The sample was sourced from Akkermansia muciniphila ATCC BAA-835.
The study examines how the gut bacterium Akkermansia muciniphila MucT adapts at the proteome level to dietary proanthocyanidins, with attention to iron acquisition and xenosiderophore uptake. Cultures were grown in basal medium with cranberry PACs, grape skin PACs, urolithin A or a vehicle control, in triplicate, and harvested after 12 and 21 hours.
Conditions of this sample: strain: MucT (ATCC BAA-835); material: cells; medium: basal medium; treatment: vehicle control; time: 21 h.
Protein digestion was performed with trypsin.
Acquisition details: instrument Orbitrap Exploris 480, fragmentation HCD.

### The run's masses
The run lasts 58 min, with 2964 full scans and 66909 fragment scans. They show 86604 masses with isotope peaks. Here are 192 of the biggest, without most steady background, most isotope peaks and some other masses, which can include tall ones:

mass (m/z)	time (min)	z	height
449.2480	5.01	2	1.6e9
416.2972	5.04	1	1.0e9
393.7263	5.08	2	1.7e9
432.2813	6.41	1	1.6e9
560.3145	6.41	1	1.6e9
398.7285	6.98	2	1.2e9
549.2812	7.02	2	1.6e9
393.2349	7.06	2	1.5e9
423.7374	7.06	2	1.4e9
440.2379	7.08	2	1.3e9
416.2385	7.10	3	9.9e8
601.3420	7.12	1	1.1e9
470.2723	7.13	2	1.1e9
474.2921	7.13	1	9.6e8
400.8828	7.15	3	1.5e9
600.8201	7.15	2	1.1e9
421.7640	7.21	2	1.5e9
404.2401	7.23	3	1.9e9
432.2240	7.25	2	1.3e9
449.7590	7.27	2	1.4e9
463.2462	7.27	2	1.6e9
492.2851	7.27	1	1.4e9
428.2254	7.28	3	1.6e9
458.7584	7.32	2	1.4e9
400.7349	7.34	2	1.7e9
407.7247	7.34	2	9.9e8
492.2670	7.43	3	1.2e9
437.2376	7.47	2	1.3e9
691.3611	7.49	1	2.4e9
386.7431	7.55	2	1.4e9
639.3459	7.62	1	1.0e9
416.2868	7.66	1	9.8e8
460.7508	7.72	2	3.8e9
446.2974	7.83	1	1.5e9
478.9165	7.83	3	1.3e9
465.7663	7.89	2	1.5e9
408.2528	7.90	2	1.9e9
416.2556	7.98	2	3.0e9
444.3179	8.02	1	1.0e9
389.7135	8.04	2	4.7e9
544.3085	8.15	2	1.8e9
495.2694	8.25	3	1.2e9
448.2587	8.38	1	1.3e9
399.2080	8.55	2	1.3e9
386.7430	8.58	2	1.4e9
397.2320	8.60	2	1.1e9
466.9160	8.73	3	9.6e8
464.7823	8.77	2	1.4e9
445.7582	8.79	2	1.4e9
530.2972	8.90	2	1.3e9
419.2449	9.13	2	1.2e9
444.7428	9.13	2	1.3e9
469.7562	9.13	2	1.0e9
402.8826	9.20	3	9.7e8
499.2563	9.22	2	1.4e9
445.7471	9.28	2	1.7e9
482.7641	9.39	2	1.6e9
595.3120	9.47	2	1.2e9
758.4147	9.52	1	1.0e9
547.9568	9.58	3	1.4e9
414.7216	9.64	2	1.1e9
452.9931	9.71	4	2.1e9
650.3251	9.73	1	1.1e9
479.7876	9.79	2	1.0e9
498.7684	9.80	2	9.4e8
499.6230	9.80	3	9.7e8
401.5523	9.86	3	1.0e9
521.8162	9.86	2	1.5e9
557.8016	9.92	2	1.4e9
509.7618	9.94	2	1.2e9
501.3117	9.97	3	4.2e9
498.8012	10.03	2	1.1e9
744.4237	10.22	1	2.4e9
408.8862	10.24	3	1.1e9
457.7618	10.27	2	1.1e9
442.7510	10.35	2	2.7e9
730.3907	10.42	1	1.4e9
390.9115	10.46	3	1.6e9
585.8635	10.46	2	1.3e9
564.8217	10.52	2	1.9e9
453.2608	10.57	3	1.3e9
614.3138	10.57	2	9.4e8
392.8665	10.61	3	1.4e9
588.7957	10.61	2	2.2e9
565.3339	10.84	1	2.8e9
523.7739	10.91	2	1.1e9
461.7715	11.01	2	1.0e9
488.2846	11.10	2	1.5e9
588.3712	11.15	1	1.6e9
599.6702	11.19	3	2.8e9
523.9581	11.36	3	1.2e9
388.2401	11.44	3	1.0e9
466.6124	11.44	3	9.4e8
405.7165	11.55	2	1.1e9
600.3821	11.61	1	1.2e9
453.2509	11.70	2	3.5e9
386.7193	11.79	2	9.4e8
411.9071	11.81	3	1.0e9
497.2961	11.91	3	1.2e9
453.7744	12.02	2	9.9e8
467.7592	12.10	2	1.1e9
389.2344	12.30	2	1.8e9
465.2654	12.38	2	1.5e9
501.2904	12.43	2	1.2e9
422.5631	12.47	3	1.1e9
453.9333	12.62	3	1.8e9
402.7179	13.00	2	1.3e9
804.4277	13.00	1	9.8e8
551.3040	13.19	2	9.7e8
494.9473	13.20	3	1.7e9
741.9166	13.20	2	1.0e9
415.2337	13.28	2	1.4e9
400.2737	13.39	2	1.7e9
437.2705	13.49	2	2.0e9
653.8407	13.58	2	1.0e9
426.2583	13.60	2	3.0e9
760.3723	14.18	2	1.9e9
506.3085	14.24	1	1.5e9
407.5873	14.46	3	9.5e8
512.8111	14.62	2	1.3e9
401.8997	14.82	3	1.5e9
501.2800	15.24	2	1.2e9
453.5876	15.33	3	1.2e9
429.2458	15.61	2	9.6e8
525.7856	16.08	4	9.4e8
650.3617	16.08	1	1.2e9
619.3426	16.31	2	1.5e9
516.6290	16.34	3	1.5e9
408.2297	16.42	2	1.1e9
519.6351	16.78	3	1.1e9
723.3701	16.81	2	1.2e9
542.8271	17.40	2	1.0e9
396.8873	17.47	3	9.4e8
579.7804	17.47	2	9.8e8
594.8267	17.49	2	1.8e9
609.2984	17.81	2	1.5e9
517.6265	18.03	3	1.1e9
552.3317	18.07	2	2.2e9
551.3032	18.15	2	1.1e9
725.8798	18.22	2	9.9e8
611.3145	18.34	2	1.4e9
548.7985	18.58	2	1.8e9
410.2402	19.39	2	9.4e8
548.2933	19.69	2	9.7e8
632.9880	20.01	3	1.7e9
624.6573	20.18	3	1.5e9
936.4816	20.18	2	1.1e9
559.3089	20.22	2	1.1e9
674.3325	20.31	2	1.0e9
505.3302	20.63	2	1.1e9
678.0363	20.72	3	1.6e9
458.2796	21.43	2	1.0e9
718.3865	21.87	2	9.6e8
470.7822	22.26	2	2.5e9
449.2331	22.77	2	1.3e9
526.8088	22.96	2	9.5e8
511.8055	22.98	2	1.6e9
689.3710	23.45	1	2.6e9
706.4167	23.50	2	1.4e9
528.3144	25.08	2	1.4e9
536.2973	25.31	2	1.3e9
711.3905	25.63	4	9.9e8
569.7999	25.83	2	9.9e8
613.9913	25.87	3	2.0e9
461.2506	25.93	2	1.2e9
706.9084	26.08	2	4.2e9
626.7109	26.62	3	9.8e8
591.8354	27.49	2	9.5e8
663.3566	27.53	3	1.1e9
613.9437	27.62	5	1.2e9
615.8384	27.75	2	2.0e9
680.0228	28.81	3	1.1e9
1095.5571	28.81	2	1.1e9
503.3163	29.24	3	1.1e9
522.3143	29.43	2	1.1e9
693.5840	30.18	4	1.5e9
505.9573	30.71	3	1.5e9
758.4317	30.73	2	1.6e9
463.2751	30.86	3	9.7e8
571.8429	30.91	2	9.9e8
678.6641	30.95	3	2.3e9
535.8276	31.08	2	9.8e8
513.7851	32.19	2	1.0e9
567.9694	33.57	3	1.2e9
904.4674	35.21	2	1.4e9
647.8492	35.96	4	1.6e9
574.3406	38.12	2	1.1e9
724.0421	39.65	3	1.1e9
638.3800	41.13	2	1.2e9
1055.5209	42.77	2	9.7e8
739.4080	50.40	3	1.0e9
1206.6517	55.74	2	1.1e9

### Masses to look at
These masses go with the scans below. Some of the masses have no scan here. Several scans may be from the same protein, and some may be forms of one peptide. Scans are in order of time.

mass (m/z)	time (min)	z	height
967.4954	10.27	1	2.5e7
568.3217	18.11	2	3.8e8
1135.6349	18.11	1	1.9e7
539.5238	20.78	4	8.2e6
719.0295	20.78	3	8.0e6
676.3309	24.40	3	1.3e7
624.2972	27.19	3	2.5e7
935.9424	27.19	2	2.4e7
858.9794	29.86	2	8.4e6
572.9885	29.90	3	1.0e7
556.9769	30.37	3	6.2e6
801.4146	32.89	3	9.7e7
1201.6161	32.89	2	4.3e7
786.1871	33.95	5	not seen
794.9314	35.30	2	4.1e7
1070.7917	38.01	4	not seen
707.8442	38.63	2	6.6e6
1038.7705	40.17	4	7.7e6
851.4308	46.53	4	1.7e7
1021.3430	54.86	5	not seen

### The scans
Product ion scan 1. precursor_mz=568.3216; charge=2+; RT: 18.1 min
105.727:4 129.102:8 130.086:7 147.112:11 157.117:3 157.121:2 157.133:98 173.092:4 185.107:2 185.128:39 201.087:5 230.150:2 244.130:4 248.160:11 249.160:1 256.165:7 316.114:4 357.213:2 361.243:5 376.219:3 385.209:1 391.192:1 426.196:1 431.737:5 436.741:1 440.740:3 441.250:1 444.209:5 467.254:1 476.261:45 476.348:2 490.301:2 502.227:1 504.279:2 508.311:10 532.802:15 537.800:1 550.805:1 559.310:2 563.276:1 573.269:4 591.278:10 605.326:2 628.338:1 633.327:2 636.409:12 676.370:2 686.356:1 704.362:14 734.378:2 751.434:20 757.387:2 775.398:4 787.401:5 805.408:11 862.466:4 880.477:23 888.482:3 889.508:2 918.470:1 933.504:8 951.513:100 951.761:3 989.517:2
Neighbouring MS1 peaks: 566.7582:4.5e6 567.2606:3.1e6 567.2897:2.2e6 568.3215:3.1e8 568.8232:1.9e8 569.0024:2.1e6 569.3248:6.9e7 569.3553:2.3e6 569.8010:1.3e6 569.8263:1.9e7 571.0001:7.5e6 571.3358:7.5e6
Ion assignments: y1 (147.112), y2 (248.160), y3 (361.243), y4 (508.311), y5 (636.409), y6 (751.434), y6²⁺ (376.219), y7 (880.477), y7²⁺ (440.740), y8 (951.513), y8²⁺ (476.261), y9²⁺ (532.802), b2 (185.128), b3 (256.165), b4 (385.209), b7 (775.398), b8 (888.482), y1-H2O (129.102), y1-NH3 (130.086), y2-H2O (230.150), y4-H2O (490.301), y7-H2O (862.466), y7-H2O²⁺ (431.737), y8-H2O (933.504), y8-H2O²⁺ (467.254), b7-H2O (757.387), a2 (157.133), a4 (357.213), prec-H2O²⁺ (559.310), int(AE-CO) (173.092), int(AE) (201.087), int(DK) (244.130), int(AED) (316.114), int(AEDK) (444.209), int(DKFL) (504.279)
Possible sequences:
#1 AIAEDKFLTK: 99%

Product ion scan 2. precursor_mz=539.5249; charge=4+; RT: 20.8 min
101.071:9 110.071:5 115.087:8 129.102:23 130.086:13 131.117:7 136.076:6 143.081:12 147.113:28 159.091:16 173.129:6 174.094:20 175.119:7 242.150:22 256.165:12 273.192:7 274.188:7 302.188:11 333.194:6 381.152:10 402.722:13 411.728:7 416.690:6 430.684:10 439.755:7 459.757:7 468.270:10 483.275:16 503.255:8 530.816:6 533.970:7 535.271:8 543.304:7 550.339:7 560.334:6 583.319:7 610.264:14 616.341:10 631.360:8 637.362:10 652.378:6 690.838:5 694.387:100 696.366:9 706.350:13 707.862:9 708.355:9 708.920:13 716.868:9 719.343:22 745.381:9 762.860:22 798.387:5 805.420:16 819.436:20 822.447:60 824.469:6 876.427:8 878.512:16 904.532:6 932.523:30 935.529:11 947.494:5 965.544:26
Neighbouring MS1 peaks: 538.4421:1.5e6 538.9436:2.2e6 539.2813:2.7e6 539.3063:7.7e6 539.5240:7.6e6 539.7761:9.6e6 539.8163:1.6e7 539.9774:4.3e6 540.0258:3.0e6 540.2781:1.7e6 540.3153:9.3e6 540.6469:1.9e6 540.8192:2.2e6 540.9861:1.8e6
Ion assignments: y1 (147.113), y2 (333.194), y5 (610.264), y12²⁺ (690.838), y13²⁺ (719.343), y14²⁺ (762.860), y15²⁺ (798.387), b5 (560.334), b6 (631.360), b14²⁺ (716.868), y1-H2O (129.102), y1-NH3 (130.086), b5-NH3 (543.304), b14-H2O²⁺ (707.862), b14-NH3²⁺ (708.355), prec-NH3⁴⁺ (535.271), immonium W (159.091)
Possible sequences:
#1 KRFGAASGGIREDSICSSWK: 90%
Another precursor seems to contribute: AALQGSYIVR [z=2] - b2 (143.081), y1 (175.119), b3 (256.165), y2 (274.188), y4 (550.339), y6 (694.387), y7 (822.447), y8 (935.529)

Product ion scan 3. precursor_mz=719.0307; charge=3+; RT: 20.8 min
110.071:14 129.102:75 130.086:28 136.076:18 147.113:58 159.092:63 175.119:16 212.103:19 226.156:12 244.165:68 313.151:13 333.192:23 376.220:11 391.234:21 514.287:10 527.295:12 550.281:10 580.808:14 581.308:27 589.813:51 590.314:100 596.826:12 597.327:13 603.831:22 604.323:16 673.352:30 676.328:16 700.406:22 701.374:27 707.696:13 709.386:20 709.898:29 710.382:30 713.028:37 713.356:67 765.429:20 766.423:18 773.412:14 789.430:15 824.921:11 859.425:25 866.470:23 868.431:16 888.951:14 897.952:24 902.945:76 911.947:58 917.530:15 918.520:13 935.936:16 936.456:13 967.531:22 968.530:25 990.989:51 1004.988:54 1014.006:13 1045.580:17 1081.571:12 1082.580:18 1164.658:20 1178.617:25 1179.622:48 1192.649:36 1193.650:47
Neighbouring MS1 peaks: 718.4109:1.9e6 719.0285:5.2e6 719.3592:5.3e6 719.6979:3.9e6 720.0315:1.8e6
Ion assignments: y1 (147.113), y2 (333.192), y18²⁺ (935.936), y19³⁺ (676.328), b13²⁺ (673.352), b15²⁺ (773.412), b16²⁺ (824.921), b17²⁺ (868.431), b18²⁺ (911.947), b19²⁺ (1004.988), y1-H2O (129.102), y1-NH3 (130.086), b7-NH3 (701.374), b17-H2O²⁺ (859.425), b18-H2O²⁺ (902.945), prec-H2O³⁺ (713.028), prec-NH3³⁺ (713.356), immonium W (159.092)
Possible sequences:
#1 KRFGAASGGIREDSICSSWK: 90%
Another precursor seems to contribute: TGVPNTTGGVIYTR [z=2] - y1 (175.119), y7 (765.429), y8 (866.470), y10 (1081.571), y11 (1178.617)

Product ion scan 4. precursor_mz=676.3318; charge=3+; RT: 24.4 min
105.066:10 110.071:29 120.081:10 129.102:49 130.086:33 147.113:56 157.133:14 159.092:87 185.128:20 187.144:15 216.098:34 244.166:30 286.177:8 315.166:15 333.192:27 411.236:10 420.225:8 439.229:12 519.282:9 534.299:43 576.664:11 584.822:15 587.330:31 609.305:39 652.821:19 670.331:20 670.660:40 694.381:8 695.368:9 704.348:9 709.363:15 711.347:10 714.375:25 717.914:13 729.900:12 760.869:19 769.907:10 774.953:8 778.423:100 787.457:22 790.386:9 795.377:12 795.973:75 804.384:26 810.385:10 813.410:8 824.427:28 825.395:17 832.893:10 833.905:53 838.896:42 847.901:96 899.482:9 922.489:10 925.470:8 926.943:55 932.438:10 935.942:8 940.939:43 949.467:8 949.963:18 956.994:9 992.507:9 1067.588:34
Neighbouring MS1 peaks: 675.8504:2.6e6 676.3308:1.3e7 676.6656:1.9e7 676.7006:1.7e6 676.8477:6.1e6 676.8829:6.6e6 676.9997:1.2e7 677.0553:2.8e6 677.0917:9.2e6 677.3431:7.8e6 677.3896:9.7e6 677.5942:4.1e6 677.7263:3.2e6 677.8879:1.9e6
Compared with scan 3, this peptide measures about 128.10 Da lighter. Shared peaks include scan 3's y1, y2 and y18²⁺. Shifted by that mass, divided by the ion's charge: that scan's b13²⁺ to 609.305 (b12²⁺ here), b15²⁺ to 709.363 (b14²⁺ here), b16²⁺ to 760.869 (b15²⁺ here), b17²⁺ to 804.384 (b16²⁺ here), b18²⁺ to 847.901 (b17²⁺ here).
Ion assignments: y1 (147.113), y2 (333.192), y3 (420.225), y7 (810.385), y16²⁺ (833.905), y18²⁺ (935.942), b8 (704.348), b12²⁺ (609.305), b13²⁺ (652.821), b14²⁺ (709.363), b15²⁺ (760.869), b16²⁺ (804.384), b17²⁺ (847.901), b18²⁺ (940.939), y1-H2O (129.102), y1-NH3 (130.086), y18-H2O²⁺ (926.943), b16-H2O²⁺ (795.377), b17-H2O²⁺ (838.896), prec-H2O³⁺ (670.331), prec-NH3³⁺ (670.660), int(ASG) (216.098), int(SGGI) (315.166), immonium F (120.081), immonium W (159.092)
Possible sequences:
#1 RFGAASGGIREDSICSSWK: 99%

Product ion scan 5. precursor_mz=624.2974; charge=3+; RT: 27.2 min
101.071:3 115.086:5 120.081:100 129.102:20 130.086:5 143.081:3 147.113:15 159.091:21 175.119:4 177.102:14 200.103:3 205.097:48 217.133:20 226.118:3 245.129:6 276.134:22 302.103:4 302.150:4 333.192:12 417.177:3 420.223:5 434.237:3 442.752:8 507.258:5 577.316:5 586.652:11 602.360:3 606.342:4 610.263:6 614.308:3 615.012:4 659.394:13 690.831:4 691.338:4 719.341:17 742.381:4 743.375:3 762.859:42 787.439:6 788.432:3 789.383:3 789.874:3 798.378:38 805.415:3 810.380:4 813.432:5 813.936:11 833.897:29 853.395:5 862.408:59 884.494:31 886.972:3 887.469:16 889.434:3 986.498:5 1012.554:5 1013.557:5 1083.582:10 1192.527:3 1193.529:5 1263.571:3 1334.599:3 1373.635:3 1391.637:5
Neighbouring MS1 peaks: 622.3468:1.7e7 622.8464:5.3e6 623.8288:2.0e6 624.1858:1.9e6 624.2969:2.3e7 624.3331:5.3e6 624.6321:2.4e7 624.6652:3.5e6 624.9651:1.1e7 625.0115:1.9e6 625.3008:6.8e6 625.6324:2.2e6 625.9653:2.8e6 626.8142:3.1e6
Relative to scan 4, the neutral mass is about 156.10 Da lighter. The peaks in common include scan 4's y1, y2, y3, y7 and y16²⁺.
Ion assignments: y1 (147.113), y2 (333.192), y3 (420.223), y4 (507.258), y5 (610.263), y7 (810.380), y12²⁺ (690.831), y13²⁺ (719.341), y14²⁺ (762.859), y15²⁺ (798.378), y16²⁺ (833.897), y17²⁺ (862.408), b2 (205.097), b3 (276.134), y1-H2O (129.102), y1-NH3 (130.086), y4-H2O²⁺ (245.129), y10-NH3 (1193.529), y17-H2O²⁺ (853.395), a2 (177.102), int(AA-CO) (115.086), int(AA) (143.081), int(GAA) (200.103), immonium F (120.081), immonium W (159.091), y12²⁺ iso1 (691.338)
Possible sequences:
#1 FGAASGGIREDSICSSWK: 99%

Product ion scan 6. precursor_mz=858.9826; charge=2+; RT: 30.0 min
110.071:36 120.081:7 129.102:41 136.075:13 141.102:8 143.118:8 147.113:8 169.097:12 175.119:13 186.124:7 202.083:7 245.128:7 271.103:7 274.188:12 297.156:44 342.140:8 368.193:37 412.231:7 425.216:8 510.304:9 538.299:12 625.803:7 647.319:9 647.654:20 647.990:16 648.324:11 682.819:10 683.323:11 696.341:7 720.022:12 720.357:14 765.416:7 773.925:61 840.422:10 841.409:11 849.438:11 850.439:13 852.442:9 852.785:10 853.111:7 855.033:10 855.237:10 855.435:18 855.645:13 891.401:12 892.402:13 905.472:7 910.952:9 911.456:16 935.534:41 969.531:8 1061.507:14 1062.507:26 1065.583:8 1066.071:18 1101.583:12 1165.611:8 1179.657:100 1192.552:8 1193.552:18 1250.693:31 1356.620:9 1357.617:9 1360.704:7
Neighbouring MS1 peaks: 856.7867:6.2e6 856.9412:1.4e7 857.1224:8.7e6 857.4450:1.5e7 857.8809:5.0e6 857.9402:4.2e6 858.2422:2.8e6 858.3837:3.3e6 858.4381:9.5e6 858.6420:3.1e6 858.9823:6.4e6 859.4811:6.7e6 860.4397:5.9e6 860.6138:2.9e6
Ion assignments: y1 (147.113), y8 (935.534), y10 (1179.657), y11 (1250.693), y14²⁺ (773.925), b6 (538.299), y1-H2O (129.102), y9-NH3 (1065.583), y14-NH3²⁺ (765.416), a2 (143.118), a6 (510.304), int(PAQ) (297.156), int(PAQA) (368.193), immonium F (120.081), immonium Y (136.075)
Possible sequences:
#1 GIPAQAPFPGPYFVKK: 90%

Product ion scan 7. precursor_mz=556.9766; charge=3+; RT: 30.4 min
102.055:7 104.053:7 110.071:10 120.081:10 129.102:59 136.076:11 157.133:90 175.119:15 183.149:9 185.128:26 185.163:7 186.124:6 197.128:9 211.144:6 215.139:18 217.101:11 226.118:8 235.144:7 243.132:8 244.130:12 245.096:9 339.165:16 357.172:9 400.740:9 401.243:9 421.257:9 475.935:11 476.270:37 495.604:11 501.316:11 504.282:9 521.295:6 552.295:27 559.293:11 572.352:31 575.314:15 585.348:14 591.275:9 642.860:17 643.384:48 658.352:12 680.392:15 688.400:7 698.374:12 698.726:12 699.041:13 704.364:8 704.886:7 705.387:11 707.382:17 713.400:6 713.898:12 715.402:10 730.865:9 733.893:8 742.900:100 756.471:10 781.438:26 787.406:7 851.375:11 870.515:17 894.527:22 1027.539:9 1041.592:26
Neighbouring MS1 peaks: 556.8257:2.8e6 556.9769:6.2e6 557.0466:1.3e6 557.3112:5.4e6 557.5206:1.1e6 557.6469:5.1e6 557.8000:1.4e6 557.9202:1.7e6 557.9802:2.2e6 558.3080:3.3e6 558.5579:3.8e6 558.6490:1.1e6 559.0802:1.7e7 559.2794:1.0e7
Compared with scan 1, this peptide measures about 533.28 Da heavier. Shared peaks include scan 1's b2. Shifted by that mass, divided by the ion's charge: scan 1's y1 to 680.392 (y5 here), y2 to 781.438 (y6 here), y3 to 894.527 (y7 here), y4 to 1041.592 (y8 here), y6²⁺ to 642.860 (y10²⁺ here).
Ion assignments: y1 (175.119), y3 (421.257), y4 (552.295), y5 (680.392), y6 (781.438), y7 (894.527), y8 (1041.592), y8²⁺ (521.295), y9²⁺ (585.348), y10²⁺ (642.860), y11²⁺ (707.382), y12²⁺ (742.900), y12³⁺ (495.604), b2 (185.128), y11-H2O²⁺ (698.374), y12-H2O²⁺ (733.893), a2 (157.133), int(LT-H2O) (197.128), int(LT) (215.139), int(DK) (244.130), int(DKFL) (504.282), immonium E (102.055), immonium M (104.053), immonium F (120.081)
Possible sequences:
#1 AIAEDKFLTKMVFR: 99%

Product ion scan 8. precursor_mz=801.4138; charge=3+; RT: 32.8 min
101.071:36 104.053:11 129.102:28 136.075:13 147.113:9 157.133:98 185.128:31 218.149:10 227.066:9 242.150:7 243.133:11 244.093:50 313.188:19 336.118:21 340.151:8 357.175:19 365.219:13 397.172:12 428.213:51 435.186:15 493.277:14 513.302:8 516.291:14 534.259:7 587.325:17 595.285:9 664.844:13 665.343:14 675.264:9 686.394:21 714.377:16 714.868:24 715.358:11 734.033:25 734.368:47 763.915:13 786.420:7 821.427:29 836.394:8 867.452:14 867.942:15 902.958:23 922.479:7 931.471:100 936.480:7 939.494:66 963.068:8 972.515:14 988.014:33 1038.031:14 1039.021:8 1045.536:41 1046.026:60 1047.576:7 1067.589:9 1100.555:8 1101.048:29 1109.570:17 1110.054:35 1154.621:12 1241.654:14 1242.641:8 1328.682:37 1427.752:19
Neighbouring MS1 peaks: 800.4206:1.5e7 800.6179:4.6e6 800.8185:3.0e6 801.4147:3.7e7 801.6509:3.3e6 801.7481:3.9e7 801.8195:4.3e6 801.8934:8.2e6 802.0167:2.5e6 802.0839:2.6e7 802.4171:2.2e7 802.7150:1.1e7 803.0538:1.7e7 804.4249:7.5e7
Ion assignments: y1 (147.113), y2 (218.149), y3 (365.219), y4 (493.277), y8 (939.494), y9 (1067.589), y10 (1154.621), y11 (1241.654), y12 (1328.682), y12²⁺ (664.844), y13 (1427.752), y13²⁺ (714.377), y14²⁺ (763.915), y15²⁺ (821.427), y16²⁺ (902.958), y17²⁺ (931.471), y18²⁺ (988.014), y19²⁺ (1045.536), b2 (185.128), b3 (313.188), b4 (428.213), y1-H2O (129.102), y20-H2O²⁺ (1100.555), y20-NH3²⁺ (1101.048), a2 (157.133), int(IQ) (242.150), int(QD) (244.093), int(GYD) (336.118), int(IQD) (357.175), int(GYDV) (435.186), immonium Q (101.071), immonium Y (136.075), y12²⁺ iso1 (665.343)
Possible sequences:
#1 AIQDIGYDVVSSSKPYSVQFAK: 99%

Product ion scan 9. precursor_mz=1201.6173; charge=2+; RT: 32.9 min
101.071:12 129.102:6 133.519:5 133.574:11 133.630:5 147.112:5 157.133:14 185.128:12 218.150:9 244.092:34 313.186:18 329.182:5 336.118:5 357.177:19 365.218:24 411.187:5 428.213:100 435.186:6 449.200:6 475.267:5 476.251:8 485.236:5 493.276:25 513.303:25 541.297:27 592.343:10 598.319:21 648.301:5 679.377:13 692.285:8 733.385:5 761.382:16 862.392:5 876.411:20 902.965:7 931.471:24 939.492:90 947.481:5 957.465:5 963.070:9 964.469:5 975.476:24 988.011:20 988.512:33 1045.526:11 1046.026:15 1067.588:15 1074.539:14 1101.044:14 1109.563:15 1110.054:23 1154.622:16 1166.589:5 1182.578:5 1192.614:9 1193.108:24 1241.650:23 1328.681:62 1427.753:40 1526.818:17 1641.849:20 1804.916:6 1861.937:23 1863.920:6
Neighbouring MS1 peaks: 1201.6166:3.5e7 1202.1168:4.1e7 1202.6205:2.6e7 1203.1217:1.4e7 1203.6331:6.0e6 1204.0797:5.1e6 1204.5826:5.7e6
The same neutral mass as scan 8, at another charge and at about the same time. The peaks in common include scan 8's y10, y11, y12, y13, y16²⁺, y17²⁺, y18²⁺ and y19²⁺.
Ion assignments: y1 (147.112), y2 (218.150), y3 (365.218), y4 (493.276), y5 (592.343), y6 (679.377), y8 (939.492), y9 (1067.588), y10 (1154.622), y11 (1241.650), y12 (1328.681), y13 (1427.753), y14 (1526.818), y15 (1641.849), y16 (1804.916), y16²⁺ (902.965), y17 (1861.937), y17²⁺ (931.471), y18²⁺ (988.011), y19²⁺ (1045.526), y20²⁺ (1109.563), b2 (185.128), b3 (313.186), b4 (428.213), b5 (541.297), b6 (598.319), b7 (761.382), b8 (876.411), b9 (975.476), b10 (1074.539), y1-H2O (129.102), y4-H2O (475.267), y4-NH3 (476.251), y20-NH3²⁺ (1101.044), b4-NH3 (411.187), b9-H2O (957.465), a2 (157.133), a5 (513.303), a7 (733.385), a9 (947.481), prec-H2O²⁺ (1192.614), prec-NH3²⁺ (1193.108), int(QD) (244.092), int(GYD) (336.118), int(IQD) (357.177), int(GYDV) (435.186), int(DIGY) (449.200), immonium Q (101.071), y18²⁺ iso1 (988.512), y19²⁺ iso1 (1046.026)
Possible sequences:
#1 AIQDIGYDVVSSSKPYSVQFAK: 99%

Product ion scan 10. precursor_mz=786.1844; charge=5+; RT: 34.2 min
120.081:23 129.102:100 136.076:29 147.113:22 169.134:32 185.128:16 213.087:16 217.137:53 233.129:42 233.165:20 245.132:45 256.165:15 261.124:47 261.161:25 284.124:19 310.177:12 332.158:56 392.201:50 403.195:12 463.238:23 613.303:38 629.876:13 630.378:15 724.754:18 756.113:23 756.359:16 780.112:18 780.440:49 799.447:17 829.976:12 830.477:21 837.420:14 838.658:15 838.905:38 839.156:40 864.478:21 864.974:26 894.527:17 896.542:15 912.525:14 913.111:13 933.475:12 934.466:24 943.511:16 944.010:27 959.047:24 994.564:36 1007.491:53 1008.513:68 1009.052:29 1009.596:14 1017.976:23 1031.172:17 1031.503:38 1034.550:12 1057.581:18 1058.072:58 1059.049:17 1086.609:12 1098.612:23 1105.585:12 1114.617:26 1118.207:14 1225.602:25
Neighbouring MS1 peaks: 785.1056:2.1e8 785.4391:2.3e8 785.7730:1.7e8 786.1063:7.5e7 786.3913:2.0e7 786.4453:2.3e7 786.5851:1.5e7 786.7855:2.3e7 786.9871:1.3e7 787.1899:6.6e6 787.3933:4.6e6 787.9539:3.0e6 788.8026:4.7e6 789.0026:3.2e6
Ion assignments: y1 (147.113), y2 (310.177), y6 (837.420), y9 (1225.602), y9²⁺ (613.303), y17²⁺ (1017.976), y23³⁺ (913.111), y26³⁺ (1007.491), y27³⁺ (1031.172), b2 (245.132), b3 (392.201), y1-H2O (129.102), a2 (217.137), int(APD) (284.124), int(APY) (332.158), int(APYA) (403.195), int(MFLA) (463.238), immonium F (120.081), immonium Y (136.076), y27³⁺ iso1 (1031.503)
Possible sequences:
#1 IMFLAPYAPDAPDFSKKPYTGNGGYPQYHYNIYK: 90%

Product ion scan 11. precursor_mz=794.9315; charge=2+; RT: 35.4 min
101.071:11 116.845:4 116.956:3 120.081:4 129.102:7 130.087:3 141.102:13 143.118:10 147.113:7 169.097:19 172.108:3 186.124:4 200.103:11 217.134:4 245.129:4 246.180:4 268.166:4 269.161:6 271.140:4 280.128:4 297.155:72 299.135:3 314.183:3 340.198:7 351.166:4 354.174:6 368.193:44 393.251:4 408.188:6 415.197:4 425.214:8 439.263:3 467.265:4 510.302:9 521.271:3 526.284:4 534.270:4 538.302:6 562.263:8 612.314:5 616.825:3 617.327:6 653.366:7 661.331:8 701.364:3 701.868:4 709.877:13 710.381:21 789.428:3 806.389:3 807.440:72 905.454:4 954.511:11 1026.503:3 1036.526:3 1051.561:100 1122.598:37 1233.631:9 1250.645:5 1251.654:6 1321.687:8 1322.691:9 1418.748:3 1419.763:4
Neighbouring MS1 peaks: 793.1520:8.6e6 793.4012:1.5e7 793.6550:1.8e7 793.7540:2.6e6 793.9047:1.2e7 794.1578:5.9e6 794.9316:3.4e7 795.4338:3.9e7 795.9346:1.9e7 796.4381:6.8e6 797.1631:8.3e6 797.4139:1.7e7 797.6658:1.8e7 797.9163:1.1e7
Compared with scan 6, this peptide measures about 128.10 Da lighter. Recurring here: scan 6's b6 and y1. Shifted by that mass, divided by the ion's charge: scan 6's y8 to 807.440 (y7 here), y10 to 1051.561 (y9 here), y11 to 1122.598 (y10 here), y14²⁺ to 709.877 (y13²⁺ here).
Ion assignments: y1 (147.113), y2 (246.180), y3 (393.251), y5 (653.366), y6 (710.381), y7 (807.440), y8 (954.511), y9 (1051.561), y9²⁺ (526.284), y10 (1122.598), y11 (1250.645), y12 (1321.687), y13 (1418.748), y13²⁺ (709.877), b3 (268.166), b5 (467.265), b6 (538.302), y1-H2O (129.102), y1-NH3 (130.087), y11-NH3 (1233.631), y11-NH3²⁺ (617.327), y13-NH3²⁺ (701.364), b6-NH3 (521.271), a2 (143.118), a5 (439.263), a6 (510.302), int(PA-CO) (141.102), int(PA) (169.097), int(AQ-CO) (172.108), int(AQ) (200.103), int(PF-CO) (217.134), int(PF) (245.129), int(AQA) (271.140), int(PAQ) (297.155), int(PAQA) (368.193), int(PYF) (408.188), int(PGPY) (415.197), int(PGPYF) (562.263), int(PAQAPF) (612.314), int(PGPYFV) (661.331), immonium Q (101.071), immonium F (120.081), y13-NH3²⁺ iso1 (701.868), y11 iso1 (1251.654), y12 iso1 (1322.691), y13 iso1 (1419.763)
Possible sequences:
#1 GIPAQAPFPGPYFVK: 99%

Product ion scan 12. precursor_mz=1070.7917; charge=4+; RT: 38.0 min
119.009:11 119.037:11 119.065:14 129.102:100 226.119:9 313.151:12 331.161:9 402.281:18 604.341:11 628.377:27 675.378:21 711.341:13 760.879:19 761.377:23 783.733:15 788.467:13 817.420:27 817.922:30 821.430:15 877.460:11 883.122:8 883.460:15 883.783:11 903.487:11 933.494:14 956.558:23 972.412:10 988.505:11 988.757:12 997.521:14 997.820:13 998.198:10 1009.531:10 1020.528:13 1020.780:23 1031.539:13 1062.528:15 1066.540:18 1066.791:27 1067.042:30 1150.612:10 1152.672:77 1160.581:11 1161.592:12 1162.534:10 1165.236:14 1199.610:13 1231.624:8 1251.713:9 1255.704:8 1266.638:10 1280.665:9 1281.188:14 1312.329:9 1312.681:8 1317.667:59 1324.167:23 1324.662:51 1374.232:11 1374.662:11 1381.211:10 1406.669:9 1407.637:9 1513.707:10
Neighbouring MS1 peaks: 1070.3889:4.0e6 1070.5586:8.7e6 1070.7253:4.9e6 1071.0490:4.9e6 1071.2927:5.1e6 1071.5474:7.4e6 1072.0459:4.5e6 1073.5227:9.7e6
Ion assignments: y3 (402.281), y5 (604.341), y6 (675.378), y7 (788.467), y8 (903.487), y9 (1031.539), y10 (1160.581), y12 (1406.669), y30³⁺ (1161.592), b3 (331.161), b23²⁺ (1280.665), b24²⁺ (1324.167), b24³⁺ (883.122), y1-H2O (129.102), b3-H2O (313.151), b19-NH3²⁺ (1020.528), prec-NH3⁴⁺ (1066.540), b24³⁺ iso1 (883.460), prec-NH3⁴⁺ iso1 (1066.791), prec-NH3⁴⁺ iso2 (1067.042), b24²⁺ iso1 (1324.662)
Possible sequences:
#1 SDKPGSIITEDLKLHDHLGYQLVSVQDMEQDIASDVRK: 90%

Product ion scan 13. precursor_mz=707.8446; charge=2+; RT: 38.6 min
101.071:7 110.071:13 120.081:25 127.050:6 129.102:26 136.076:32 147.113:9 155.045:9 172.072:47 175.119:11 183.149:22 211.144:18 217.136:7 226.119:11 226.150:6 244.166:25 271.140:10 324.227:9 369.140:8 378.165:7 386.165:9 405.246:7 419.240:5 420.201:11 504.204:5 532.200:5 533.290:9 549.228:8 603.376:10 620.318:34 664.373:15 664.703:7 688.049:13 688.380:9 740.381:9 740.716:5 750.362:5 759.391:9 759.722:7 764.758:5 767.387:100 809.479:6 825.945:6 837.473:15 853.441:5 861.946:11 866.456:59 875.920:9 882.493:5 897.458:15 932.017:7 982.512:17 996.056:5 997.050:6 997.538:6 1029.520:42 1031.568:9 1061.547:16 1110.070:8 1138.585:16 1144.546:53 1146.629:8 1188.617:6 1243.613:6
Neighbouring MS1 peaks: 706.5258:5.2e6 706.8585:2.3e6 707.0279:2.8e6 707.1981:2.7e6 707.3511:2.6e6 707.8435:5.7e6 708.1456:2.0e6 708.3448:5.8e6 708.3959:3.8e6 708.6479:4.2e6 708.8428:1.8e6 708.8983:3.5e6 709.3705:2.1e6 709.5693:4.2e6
Ion assignments: y1 (175.119), y3 (420.201), y4 (533.290), y5 (620.318), y6 (767.387), y7 (866.456), y8 (1029.520), y9 (1144.546), y10 (1243.613), b2 (172.072), b3 (271.140), b4 (386.165), b5 (549.228), y6-NH3 (750.362), b2-NH3 (155.045), b4-NH3 (369.140), b5-NH3 (532.200), int(VDY) (378.165), immonium F (120.081), immonium Y (136.076)
Possible sequences:
#1 GNVDYVFSLMNR: 99%

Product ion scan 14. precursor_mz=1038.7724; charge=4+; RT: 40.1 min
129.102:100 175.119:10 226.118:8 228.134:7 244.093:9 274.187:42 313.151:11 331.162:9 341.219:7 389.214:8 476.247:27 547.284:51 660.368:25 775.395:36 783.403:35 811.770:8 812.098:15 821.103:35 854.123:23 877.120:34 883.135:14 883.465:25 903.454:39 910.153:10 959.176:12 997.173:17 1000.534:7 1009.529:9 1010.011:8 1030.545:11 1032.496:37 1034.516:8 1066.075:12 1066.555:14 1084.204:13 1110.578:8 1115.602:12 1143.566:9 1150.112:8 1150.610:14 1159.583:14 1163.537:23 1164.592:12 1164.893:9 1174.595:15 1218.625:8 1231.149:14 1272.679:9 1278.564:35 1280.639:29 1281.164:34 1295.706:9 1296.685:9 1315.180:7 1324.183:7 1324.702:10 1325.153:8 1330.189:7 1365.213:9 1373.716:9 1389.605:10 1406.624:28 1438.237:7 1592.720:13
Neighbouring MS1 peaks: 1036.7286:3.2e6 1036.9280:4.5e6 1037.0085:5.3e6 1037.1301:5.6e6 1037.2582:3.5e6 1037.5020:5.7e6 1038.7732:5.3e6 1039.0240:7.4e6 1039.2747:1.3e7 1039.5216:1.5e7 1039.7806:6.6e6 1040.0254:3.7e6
Relative to scan 12, this peptide measures about 128.08 Da lighter. The peaks in common include scan 12's b3, b24²⁺ and b24³⁺. Shifted by that mass: scan 12's y8 to 775.395 (y7 here), y9 to 903.454 (y8 here), y10 to 1032.496 (y9 here), y12 to 1278.564 (y11 here).
Ion assignments: y1 (175.119), y2 (274.187), y3 (389.214), y4 (476.247), y5 (547.284), y6 (660.368), y7 (775.395), y8 (903.454), y9 (1032.496), y10 (1163.537), y11 (1278.564), y12 (1406.624), y14 (1592.720), b3 (331.162), b11 (1143.566), b18²⁺ (1000.534), b20²⁺ (1110.578), b21²⁺ (1174.595), b21³⁺ (783.403), b22²⁺ (1231.149), b22³⁺ (821.103), b23³⁺ (854.123), b24²⁺ (1324.183), b24³⁺ (883.135), b25²⁺ (1373.716), b27³⁺ (997.173), b31³⁺ (1164.893), y12-NH3 (1389.605), b3-H2O (313.151), b24-H2O²⁺ (1315.180), b25-NH3²⁺ (1365.213), prec-NH3⁴⁺ (1034.516), int(VQ) (228.134), int(QD) (244.093), int(QLV) (341.219), b24³⁺ iso1 (883.465)
Possible sequences:
#1 SDKPGSIITEDLKLHDHLGYQLVSVQDMEQDIASDVR: 99%

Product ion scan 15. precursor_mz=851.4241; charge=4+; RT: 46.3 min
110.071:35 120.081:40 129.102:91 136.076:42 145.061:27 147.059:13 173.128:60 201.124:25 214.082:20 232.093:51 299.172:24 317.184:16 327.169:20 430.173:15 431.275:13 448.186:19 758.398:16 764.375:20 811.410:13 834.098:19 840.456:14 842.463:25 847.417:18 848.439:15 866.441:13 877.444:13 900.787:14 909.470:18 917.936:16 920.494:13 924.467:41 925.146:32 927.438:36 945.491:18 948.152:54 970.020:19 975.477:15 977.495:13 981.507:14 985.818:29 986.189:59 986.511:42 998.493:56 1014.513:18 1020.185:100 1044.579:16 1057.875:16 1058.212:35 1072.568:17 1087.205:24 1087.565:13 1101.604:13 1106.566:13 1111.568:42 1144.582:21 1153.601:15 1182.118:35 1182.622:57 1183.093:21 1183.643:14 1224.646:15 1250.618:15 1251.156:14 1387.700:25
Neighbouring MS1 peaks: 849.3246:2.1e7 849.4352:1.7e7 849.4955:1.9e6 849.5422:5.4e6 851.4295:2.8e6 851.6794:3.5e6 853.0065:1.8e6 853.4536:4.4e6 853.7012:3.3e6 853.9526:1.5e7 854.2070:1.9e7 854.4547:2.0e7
Ion assignments: y3 (431.275), y6 (764.375), y7 (927.438), y9 (1111.568), y10 (1224.646), y11 (1387.700), y12²⁺ (758.398), y19²⁺ (1153.601), y20²⁺ (1182.118), y21²⁺ (1250.618), y21³⁺ (834.098), y23³⁺ (900.787), y24³⁺ (924.467), y25³⁺ (948.152), y27³⁺ (1020.185), y28³⁺ (1057.875), b2 (145.061), b3 (232.093), b5 (448.186), b26³⁺ (909.470), y1-H2O (129.102), y15-NH3²⁺ (920.494), y19-H2O²⁺ (1144.582), b3-H2O (214.082), b4-H2O (327.169), b5-H2O (430.173), int(SI-CO) (173.128), int(SI) (201.124), immonium H (110.071), immonium Y (136.076), y28³⁺ iso1 (1058.212), y20²⁺ iso1 (1182.622)
Possible sequences:
#1 SGSICLAAAEHGYSQADLLKYIIAYSMDRQK: 99%

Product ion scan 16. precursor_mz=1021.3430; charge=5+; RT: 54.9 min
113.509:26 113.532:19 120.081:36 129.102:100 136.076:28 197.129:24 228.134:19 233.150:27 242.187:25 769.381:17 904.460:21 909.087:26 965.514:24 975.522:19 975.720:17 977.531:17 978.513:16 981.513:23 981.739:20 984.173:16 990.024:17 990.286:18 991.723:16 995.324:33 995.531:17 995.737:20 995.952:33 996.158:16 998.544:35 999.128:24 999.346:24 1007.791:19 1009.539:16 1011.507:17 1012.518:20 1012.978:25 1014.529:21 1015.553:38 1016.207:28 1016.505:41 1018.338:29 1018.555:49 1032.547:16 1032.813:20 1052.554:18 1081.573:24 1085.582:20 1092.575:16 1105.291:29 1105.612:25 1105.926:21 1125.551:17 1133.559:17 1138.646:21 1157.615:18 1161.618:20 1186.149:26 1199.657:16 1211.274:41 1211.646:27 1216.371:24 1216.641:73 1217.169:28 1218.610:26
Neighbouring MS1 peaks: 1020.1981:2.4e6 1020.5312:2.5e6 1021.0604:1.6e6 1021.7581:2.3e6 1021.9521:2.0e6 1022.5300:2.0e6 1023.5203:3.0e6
Ion assignments: no ion series assigned
Possible sequences: unidentified

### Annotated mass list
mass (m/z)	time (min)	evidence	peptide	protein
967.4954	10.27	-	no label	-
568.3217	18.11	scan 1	AIAEDKFLTK	ATP-grasp domain-containing protein (B2UQ32)
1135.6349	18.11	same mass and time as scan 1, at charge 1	AIAEDKFLTK	ATP-grasp domain-containing protein (B2UQ32)
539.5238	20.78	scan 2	KRFGAASGGIREDSICSSWK	ATP-grasp domain-containing protein (B2UQ32)
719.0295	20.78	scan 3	KRFGAASGGIREDSICSSWK	ATP-grasp domain-containing protein (B2UQ32)
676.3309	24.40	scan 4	RFGAASGGIREDSICSSWK	ATP-grasp domain-containing protein (B2UQ32)
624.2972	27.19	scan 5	FGAASGGIREDSICSSWK	ATP-grasp domain-containing protein (B2UQ32)
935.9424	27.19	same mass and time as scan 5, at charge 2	FGAASGGIREDSICSSWK	ATP-grasp domain-containing protein (B2UQ32)
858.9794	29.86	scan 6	GIPAQAPFPGPYFVKK	ATP-grasp domain-containing protein (B2UQ32)
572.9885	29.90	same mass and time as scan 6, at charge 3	GIPAQAPFPGPYFVKK	ATP-grasp domain-containing protein (B2UQ32)
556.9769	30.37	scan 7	AIAEDKFLTKMVFR	ATP-grasp domain-containing protein (B2UQ32)
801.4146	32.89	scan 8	AIQDIGYDVVSSSKPYSVQFAK	ATP-grasp domain-containing protein (B2UQ32)
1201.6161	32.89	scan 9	AIQDIGYDVVSSSKPYSVQFAK	ATP-grasp domain-containing protein (B2UQ32)
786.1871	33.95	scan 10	IMFLAPYAPDAPDFSKKPYTGNGGYPQYHYNIYK	ATP-grasp domain-containing protein (B2UQ32)
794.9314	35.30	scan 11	GIPAQAPFPGPYFVK	ATP-grasp domain-containing protein (B2UQ32)
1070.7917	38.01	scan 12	SDKPGSIITEDLKLHDHLGYQLVSVQDMEQDIASDVRK	ATP-grasp domain-containing protein (B2UQ32)
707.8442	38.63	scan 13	GNVDYVFSLMNR	ATP-grasp domain-containing protein (B2UQ32)
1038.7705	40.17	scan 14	SDKPGSIITEDLKLHDHLGYQLVSVQDMEQDIASDVR	ATP-grasp domain-containing protein (B2UQ32)
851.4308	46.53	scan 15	SGSICLAAAEHGYSQADLLKYIIAYSMDRQK	ATP-grasp domain-containing protein (B2UQ32)
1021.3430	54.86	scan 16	no label	-

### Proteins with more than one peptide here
- Scans 1, 2, 3, 4, 5, 6, 7, 8, 9, 10, 11, 12, 13, 14 and 15: 13 peptides of ATP-grasp domain-containing protein (Amuc_0730, B2UQ32). These scans cover residues 18-85, 115-128, 145-179, 226-263 and 301-331 of its 341 residues.